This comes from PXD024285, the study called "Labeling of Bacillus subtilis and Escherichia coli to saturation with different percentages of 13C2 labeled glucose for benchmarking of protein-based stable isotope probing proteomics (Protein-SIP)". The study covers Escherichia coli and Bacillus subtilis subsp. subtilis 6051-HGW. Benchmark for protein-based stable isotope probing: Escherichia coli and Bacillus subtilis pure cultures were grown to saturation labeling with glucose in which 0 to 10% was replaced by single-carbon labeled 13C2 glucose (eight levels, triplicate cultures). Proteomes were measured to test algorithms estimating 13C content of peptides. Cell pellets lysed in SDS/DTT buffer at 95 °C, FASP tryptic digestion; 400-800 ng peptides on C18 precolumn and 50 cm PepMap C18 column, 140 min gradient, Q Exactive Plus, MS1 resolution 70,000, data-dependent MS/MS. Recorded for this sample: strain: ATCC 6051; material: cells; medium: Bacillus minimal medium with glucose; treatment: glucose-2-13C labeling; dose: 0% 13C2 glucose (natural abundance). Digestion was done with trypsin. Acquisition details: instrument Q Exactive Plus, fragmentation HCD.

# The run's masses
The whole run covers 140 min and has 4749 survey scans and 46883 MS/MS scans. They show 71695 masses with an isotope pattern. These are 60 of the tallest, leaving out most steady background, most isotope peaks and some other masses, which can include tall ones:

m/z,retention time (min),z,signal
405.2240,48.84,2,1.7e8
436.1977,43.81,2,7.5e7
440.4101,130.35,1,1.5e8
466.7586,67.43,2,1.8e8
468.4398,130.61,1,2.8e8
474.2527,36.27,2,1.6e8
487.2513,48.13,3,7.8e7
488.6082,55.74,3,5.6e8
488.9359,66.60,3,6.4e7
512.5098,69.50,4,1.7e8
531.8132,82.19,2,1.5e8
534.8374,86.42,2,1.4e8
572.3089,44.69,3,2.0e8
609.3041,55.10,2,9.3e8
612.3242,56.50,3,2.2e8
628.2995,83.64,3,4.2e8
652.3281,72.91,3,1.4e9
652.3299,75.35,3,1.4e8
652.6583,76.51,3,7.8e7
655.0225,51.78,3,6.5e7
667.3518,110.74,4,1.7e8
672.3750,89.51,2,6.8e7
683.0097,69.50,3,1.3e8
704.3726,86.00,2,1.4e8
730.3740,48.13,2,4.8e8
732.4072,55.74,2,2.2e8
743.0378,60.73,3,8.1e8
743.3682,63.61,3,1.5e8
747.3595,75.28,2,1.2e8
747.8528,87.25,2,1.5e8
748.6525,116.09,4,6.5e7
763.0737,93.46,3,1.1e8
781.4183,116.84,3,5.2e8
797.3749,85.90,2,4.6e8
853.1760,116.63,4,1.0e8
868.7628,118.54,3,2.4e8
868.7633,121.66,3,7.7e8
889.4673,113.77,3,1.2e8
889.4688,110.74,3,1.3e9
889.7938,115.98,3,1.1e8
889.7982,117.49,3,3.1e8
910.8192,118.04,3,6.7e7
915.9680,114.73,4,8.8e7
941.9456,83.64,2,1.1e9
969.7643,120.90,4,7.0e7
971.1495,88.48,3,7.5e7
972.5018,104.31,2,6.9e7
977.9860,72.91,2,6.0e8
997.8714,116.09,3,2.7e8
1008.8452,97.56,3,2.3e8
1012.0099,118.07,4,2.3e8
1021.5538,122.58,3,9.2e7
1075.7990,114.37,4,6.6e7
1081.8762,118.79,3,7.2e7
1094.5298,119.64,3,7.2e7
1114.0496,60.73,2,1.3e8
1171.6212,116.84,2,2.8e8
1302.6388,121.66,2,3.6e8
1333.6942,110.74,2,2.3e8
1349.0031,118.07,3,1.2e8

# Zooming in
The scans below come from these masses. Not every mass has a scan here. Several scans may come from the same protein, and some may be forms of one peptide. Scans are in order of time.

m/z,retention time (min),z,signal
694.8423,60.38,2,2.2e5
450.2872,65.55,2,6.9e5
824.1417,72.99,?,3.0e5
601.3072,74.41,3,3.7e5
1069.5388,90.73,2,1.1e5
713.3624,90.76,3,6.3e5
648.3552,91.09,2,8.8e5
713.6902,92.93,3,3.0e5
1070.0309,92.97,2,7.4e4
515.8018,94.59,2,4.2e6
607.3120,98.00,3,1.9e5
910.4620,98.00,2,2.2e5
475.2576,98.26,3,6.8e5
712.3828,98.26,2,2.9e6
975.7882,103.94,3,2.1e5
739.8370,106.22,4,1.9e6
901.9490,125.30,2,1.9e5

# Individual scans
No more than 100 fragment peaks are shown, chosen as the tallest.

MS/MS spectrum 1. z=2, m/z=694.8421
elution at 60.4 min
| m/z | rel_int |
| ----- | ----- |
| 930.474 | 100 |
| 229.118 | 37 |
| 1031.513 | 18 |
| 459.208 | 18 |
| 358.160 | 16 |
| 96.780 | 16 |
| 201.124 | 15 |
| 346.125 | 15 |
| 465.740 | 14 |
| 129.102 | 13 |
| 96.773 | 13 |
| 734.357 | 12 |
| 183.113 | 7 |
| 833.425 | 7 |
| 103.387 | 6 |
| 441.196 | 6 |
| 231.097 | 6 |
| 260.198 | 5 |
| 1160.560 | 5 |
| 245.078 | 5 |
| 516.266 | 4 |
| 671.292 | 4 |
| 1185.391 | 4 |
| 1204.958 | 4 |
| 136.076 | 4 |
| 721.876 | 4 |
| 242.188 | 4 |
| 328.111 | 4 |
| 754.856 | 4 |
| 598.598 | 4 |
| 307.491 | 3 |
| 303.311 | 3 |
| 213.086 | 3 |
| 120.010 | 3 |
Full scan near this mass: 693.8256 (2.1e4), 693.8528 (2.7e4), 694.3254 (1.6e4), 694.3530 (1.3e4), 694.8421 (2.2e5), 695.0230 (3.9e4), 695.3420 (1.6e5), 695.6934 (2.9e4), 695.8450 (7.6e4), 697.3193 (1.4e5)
Annotated peaks: 260.198 (y2 +LK); 734.357 (y6); 833.425 (y7 +V); 930.474 (y8 +P); 465.740 (y8^2); 1031.513 (y9 +T); 516.266 (y9^2); 1160.560 (y10 +E); 229.118 (b2 +LD); 358.160 (b3 +E); 459.208 (b4 +T); 129.102 (y1-18); 242.188 (y2-18); 441.196 (b4-18); 201.124 (a2); 213.086 (internal ET-18); 231.097 (internal ET); 245.078 (internal DE); 328.111 (internal DET-18); 346.125 (internal DET); 671.292 (internal PVSEEE)
Rank 1: LDETPVSEEELK (99%)

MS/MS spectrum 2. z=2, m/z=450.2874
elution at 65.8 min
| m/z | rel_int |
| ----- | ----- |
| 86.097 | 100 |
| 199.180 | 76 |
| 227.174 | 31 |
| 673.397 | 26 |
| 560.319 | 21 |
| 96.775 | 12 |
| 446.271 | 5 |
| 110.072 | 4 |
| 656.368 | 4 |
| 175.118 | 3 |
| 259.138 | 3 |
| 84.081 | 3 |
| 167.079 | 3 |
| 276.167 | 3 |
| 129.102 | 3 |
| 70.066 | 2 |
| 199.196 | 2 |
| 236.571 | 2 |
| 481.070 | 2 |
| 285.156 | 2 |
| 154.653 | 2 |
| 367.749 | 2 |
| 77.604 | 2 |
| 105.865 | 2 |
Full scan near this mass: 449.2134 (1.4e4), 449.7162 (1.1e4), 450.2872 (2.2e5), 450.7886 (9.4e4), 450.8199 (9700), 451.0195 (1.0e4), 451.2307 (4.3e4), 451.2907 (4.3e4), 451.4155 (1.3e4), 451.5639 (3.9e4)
Annotated peaks: 175.118 (y1 +R); 276.167 (y2 +T); 446.271 (y4 +GI); 560.319 (y5 +N); 673.397 (y6 +L); 227.174 (b2 +LI); 259.138 (y2-17); 656.368 (y6-17); 199.180 (a2); 285.156 (internal LNG); 86.097 (immonium L/I)
Rank 1: LILNGITR (99%)

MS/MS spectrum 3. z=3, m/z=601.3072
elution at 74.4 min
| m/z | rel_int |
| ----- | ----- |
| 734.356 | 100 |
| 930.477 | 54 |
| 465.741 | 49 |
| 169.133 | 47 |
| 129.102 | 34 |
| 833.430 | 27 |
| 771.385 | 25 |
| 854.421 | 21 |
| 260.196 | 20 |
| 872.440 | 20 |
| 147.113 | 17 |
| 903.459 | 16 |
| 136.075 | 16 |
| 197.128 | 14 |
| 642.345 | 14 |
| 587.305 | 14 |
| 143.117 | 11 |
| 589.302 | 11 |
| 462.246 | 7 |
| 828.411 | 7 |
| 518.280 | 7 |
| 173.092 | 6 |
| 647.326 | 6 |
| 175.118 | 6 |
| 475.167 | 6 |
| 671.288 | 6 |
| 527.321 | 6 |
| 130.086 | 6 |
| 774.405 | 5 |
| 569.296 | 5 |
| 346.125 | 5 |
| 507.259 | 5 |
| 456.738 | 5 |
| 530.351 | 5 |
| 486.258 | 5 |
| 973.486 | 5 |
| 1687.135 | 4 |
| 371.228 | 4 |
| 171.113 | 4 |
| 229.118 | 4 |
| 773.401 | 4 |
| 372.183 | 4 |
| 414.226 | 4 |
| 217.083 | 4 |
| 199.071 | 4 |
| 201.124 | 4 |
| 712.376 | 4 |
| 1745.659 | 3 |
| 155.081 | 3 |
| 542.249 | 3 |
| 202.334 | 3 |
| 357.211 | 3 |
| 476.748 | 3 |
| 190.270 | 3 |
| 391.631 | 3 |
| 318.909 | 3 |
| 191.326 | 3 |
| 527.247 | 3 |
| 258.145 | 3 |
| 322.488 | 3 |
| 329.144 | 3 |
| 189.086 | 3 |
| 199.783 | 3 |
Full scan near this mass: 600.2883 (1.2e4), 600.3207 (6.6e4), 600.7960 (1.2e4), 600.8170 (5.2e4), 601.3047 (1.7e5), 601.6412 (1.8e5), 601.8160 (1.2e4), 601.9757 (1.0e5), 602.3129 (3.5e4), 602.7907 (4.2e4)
Against scan 1, the neutral mass is about 413.23 Da heavier. Recurring here: scan 1's y2, y6, y7, y8 and y8^2. Moved by the same mass: scan 1's b2 to 642.345 (b6 here), b3 to 771.385 (b7 here), b4 to 872.440 (b8 here).
Annotated peaks: 147.113 (y1 +K); 260.196 (y2 +L); 518.280 (y4 +EE); 647.326 (y5 +E); 734.356 (y6 +S); 833.430 (y7 +V); 930.477 (y8 +P); 465.741 (y8^2); 527.321 (b5); 642.345 (b6 +D); 771.385 (b7 +E); 872.440 (b8 +T); 828.411 (b15^2); 129.102 (y1-18); 130.086 (y1-17); 371.228 (y3-18); 456.738 (y8-18^2); 507.259 (y9-18^2); 854.421 (b8-18); 569.296 (b11-18^2); 258.145 (a3); 143.117 (internal GI-28); 169.133 (internal PV-28); 171.113 (internal GI); 189.086 (internal SE-28); 197.128 (internal PV); 199.071 (internal SE-18); 201.124 (internal LD-28); 217.083 (internal SE); 229.118 (internal LD); 346.125 (internal DET); 357.211 (internal KLD); 475.167 (internal SEEE); 486.258 (internal KLDE); 671.288 (internal PVSEEE)
Rank 1: N[Deamidated]GIKLDETPVSEEELK (98%)

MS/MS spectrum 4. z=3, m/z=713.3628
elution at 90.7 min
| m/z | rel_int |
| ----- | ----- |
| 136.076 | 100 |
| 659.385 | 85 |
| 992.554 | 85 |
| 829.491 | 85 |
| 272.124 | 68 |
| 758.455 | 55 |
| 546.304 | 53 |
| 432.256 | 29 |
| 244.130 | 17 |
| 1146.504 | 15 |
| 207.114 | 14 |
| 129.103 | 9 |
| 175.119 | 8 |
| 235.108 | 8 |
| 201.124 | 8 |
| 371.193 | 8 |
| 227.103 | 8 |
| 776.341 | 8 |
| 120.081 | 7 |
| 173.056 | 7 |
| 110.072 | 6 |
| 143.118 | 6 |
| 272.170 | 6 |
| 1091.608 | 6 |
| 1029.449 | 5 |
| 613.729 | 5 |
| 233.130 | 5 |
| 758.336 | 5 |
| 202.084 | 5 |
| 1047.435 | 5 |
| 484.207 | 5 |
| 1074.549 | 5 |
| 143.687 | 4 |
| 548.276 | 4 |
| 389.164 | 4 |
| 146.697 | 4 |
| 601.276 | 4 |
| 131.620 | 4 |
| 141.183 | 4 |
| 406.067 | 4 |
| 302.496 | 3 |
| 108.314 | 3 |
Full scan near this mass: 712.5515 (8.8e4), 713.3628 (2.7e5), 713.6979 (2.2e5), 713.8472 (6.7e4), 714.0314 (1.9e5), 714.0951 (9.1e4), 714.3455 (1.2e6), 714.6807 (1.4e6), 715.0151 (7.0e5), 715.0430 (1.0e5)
Annotated peaks: 175.119 (y1 +R); 432.256 (y4 +GTV); 546.304 (y5 +N); 659.385 (y6 +I); 758.455 (y7 +V); 829.491 (y8 +A); 992.554 (y9 +Y); 173.056 (b2 +DG); 272.124 (b3 +V); 371.193 (b4 +V); 601.276 (b6 +TE); 1029.449 (b11-18); 244.130 (a3); 201.124 (internal VT); 202.084 (internal SN); 207.114 (internal YA-28); 235.108 (internal YA); 389.164 (internal TEGT); 136.076 (immonium Y)
Rank 1: DGVVTEGTSSNVYAVINGTVR (99%)

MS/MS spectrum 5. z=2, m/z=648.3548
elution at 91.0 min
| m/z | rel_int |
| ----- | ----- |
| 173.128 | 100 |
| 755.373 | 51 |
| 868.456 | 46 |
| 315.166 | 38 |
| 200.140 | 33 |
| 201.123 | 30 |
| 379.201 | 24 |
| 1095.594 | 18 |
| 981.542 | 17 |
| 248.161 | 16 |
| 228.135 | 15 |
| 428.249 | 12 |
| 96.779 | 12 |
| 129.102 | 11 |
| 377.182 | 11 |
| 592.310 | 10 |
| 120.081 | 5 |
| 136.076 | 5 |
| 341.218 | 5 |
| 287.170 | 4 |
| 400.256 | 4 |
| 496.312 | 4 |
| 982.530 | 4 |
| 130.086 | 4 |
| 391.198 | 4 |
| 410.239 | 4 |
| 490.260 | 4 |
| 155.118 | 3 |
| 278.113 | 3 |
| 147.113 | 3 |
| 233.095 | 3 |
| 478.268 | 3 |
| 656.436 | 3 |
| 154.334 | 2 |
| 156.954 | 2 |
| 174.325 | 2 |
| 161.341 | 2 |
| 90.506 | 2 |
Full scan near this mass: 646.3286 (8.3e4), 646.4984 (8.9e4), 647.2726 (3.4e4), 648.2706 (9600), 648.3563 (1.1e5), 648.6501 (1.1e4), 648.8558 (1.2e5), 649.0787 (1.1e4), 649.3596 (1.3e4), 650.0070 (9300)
Annotated peaks: 147.113 (y1 +K); 248.161 (y2 +T); 379.201 (y3 +M); 478.268 (y4 +V); 592.310 (y5 +N); 755.373 (y6 +Y); 868.456 (y7 +L); 981.542 (y8 +L); 1095.594 (y9 +N); 201.123 (b2 +SL); 315.166 (b3 +N); 428.249 (b4 +L); 129.102 (y1-18); 130.086 (y1-17); 410.239 (b4-18); 173.128 (a2); 287.170 (a3); 400.256 (a4); 200.140 (internal LN-28); 228.135 (internal LN); 233.095 (internal MT); 278.113 (internal YN); 341.218 (internal LNL); 377.182 (internal YNV); 391.198 (internal LYN); 136.076 (immonium Y)
Rank 1: SLNLLYNVMTK (99%)

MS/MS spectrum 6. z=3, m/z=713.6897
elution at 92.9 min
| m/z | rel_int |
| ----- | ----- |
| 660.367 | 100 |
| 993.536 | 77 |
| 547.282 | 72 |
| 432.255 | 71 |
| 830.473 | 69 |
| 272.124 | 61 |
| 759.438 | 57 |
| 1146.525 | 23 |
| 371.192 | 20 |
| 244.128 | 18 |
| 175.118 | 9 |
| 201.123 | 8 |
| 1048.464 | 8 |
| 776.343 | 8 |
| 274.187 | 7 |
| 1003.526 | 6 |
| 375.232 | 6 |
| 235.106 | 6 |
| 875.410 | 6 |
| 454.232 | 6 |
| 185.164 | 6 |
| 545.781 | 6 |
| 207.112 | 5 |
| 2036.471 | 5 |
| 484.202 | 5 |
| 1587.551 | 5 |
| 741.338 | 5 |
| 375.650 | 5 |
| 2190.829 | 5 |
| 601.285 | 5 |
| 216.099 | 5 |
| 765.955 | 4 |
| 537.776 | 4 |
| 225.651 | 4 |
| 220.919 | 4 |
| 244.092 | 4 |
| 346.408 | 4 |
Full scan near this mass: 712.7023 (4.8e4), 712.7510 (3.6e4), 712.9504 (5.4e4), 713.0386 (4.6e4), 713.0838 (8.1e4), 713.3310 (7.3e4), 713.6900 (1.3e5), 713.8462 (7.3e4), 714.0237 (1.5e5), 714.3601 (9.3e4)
Relative to scan 4, this peptide measures about 0.98 Da heavier. Shared peaks include that scan's b3, b4, b6, y1 and y4. Shifted by that mass: scan 4's y5 to 547.282, y6 to 660.367, y7 to 759.438, y8 to 830.473, y9 to 993.536.
Annotated peaks: 175.118 (y1 +R); 274.187 (y2 +V); 375.232 (y3 +T); 432.255 (y4 +G); 547.282 (y5 +N[Deamidated]); 660.367 (y6 +I); 759.438 (y7 +V); 830.473 (y8 +A); 993.536 (y9 +Y); 272.124 (b3 +DGV); 371.192 (b4 +V); 601.285 (b6 +TE); 1146.525 (b12); 454.232 (b5-18); 741.338 (b8-18); 244.128 (a3); 201.123 (internal VT); 207.112 (internal YA-28); 235.106 (internal YA)
Rank 1: DGVVTEGTSSNVYAVIN[Deamidated]GTVR (99%)

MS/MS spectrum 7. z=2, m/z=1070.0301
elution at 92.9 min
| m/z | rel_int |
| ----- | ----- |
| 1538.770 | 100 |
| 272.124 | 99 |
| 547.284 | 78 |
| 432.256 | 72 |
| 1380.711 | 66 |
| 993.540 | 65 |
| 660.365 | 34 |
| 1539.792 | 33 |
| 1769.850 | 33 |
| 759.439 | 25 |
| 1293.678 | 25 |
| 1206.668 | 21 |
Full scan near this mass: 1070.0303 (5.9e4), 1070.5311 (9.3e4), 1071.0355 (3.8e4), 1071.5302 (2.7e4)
The same neutral mass as scan 6, in a different charge state and at about the same time. The peaks in common include that scan's b3, y4, y5, y6, y7 and y9.
Annotated peaks: 432.256 (y4); 547.284 (y5 +N[Deamidated]); 660.365 (y6 +I); 759.439 (y7 +V); 993.540 (y9 +YA); 1206.668 (y11 +NV); 1293.678 (y12 +S); 1380.711 (y13 +S); 1538.770 (y15 +GT); 272.124 (b3 +DGV)
Rank 1: DGVVTEGTSSNVYAVIN[Deamidated]GTVR (99%)

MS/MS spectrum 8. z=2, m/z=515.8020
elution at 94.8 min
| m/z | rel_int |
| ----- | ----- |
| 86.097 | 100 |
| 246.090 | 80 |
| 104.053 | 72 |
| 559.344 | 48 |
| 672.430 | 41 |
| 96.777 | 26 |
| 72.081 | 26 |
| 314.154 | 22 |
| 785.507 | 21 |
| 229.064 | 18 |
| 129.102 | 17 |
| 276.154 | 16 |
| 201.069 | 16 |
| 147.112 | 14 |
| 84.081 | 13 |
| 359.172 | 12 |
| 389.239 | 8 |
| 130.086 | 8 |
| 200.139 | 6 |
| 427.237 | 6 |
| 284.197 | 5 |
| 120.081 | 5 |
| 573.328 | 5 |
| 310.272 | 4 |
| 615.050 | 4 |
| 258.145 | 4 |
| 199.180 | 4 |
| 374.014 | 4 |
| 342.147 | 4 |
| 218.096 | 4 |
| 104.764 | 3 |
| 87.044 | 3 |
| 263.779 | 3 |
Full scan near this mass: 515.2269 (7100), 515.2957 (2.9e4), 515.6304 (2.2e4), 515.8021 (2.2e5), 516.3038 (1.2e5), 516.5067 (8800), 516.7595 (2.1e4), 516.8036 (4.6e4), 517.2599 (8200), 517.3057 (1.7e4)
Annotated peaks: 147.112 (y1 +K); 276.154 (y2 +E); 389.239 (y3 +I); 559.344 (y5 +GL); 672.430 (y6 +L); 785.507 (y7 +I); 246.090 (b2 +MN); 359.172 (b3 +I); 129.102 (y1-18); 130.086 (y1-17); 258.145 (y2-18); 229.064 (b2-17); 342.147 (b3-17); 218.096 (a2); 284.197 (internal ILG); 84.081 (immonium K-17); 86.097 (immonium L/I); 104.053 (immonium M)
Rank 1: MNILGLIEK (99%)

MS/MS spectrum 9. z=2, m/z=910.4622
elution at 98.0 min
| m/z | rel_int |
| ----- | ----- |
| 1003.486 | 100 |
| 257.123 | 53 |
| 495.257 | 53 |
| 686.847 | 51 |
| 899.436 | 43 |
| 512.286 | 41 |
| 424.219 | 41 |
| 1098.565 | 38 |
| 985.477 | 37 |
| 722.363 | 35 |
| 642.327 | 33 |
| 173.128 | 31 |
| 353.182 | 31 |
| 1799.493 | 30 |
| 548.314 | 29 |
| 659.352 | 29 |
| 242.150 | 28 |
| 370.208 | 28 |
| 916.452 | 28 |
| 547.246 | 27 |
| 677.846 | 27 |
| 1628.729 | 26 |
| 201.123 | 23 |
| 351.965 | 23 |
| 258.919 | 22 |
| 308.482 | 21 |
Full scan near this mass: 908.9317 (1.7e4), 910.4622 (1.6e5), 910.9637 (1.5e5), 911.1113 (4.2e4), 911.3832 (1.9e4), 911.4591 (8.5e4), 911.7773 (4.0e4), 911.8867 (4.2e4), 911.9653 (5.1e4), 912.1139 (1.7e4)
Annotated peaks: 242.150 (b2 +QL); 370.208 (b3 +Q); 512.286 (b5 +AA); 659.352 (b6 +F); 916.452 (b8 +QE); 1003.486 (b9 +S); 201.123 (y2-18); 353.182 (b3-17); 424.219 (b4-17); 495.257 (b5-17); 642.327 (b6-17); 985.477 (b9-18); 1098.565 (b10-18); 257.123 (internal QQ)
Rank 1: QLQAAFQESIQQAASIS (90%)

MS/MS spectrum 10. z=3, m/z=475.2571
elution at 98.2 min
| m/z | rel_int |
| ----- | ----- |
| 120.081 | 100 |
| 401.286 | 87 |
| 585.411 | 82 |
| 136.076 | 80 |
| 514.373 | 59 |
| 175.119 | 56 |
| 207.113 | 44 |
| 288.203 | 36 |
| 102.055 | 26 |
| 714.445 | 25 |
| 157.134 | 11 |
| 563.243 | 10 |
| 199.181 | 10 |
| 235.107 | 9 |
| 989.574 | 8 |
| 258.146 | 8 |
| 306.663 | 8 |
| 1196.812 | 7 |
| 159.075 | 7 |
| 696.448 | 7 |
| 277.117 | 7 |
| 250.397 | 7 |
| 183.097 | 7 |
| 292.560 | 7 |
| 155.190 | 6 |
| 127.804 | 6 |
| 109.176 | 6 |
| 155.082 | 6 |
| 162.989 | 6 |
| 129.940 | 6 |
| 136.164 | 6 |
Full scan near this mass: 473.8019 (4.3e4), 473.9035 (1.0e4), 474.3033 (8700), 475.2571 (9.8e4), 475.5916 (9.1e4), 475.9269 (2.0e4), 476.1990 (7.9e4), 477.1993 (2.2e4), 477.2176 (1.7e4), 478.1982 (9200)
Annotated peaks: 175.119 (y1 +R); 288.203 (y2 +L); 401.286 (y3 +L); 514.373 (y4 +I); 585.411 (y5 +A); 714.445 (y6 +E); 989.574 (y9 +GAF); 235.107 (b2 +AY); 563.243 (b6); 696.448 (y6-18); 207.113 (a2); 277.117 (internal FE); 102.055 (immonium E); 120.081 (immonium F); 136.076 (immonium Y)
Rank 1: AYEAGAFEAILLR (99%)

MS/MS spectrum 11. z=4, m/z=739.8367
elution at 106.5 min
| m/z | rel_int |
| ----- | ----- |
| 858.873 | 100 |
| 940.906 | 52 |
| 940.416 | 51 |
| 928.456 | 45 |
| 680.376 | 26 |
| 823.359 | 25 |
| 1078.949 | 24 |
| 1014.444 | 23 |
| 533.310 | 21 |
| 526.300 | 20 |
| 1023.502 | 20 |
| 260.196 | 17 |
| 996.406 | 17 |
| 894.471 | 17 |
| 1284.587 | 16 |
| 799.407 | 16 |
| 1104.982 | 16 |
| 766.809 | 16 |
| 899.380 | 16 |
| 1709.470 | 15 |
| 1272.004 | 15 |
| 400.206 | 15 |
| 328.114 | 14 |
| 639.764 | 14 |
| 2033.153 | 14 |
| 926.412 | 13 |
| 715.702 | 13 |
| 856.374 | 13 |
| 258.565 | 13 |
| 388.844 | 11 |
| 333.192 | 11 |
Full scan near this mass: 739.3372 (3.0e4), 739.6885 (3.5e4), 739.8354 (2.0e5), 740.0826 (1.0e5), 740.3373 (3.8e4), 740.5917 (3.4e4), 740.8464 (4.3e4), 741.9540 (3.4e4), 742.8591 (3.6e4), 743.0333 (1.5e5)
Annotated peaks: nothing assigned
Rank 1: not identified

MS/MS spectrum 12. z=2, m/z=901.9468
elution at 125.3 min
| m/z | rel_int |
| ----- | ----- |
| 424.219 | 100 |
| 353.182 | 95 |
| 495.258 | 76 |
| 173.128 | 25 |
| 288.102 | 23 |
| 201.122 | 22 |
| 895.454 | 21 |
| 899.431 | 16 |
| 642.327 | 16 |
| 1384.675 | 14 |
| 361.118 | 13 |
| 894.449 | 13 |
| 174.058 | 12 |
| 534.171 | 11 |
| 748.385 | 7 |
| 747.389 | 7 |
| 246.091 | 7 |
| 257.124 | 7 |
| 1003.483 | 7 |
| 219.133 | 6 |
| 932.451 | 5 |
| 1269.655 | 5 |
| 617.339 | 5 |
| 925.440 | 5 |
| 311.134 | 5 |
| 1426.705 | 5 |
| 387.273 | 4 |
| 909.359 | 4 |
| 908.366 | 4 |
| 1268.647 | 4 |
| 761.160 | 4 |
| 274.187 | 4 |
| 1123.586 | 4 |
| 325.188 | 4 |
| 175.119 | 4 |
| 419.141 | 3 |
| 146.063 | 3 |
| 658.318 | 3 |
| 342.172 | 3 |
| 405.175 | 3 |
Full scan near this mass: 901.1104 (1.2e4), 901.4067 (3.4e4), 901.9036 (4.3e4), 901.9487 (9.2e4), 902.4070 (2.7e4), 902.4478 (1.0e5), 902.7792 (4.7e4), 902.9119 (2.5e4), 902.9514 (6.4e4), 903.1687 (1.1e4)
Relative to scan 9, this peptide measures about 17.03 Da lighter. Moved by the same mass: scan 9's b3 to 353.182, b5 to 495.258, b6 to 642.327, b8 to 899.431.
Annotated peaks: 219.133 (y2 +IS); 353.182 (b3 +[Gln->pyro-Glu]-QLQ); 424.219 (b4 +A); 495.258 (b5 +A); 642.327 (b6 +F); 899.431 (b8 +QE); 1426.705 (b13); 201.122 (y2-18); 325.188 (a3); 257.124 (internal QQ); 405.175 (internal FQE)
Rank 1: [Gln->pyro-Glu]-QLQAAFQESIQQAASIS (90%)

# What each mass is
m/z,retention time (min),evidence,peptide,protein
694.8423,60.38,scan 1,LDETPVSEEELK,dat
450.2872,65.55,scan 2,LILNGITR,dat
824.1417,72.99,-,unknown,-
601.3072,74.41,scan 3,N[Deamidated]GIKLDETPVSEEELK,dat
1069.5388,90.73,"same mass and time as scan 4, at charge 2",DGVVTEGTSSNVYAVINGTVR,dat
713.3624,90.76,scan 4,DGVVTEGTSSNVYAVINGTVR,dat
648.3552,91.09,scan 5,SLNLLYNVMTK,dat
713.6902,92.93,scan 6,DGVVTEGTSSNVYAVIN[Deamidated]GTVR,dat
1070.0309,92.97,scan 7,DGVVTEGTSSNVYAVIN[Deamidated]GTVR,dat
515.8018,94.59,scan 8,MNILGLIEK,dat
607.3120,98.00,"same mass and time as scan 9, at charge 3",QLQAAFQESIQQAASIS,dat
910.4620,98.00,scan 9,QLQAAFQESIQQAASIS,dat
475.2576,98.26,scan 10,AYEAGAFEAILLR,dat
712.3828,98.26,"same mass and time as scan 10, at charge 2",AYEAGAFEAILLR,dat
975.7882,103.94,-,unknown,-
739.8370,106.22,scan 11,unknown,-
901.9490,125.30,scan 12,[Gln->pyro-Glu]-QLQAAFQESIQQAASIS,dat

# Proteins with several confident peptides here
- Scans 1, 2, 3, 4, 5, 6, 7, 8, 9, 10 and 12: 8 peptides of D-alanine aminotransferase (dat, O07597). These scans cover residues 145-155, 158-191, 198-230 and 266-282 of its 282 residues.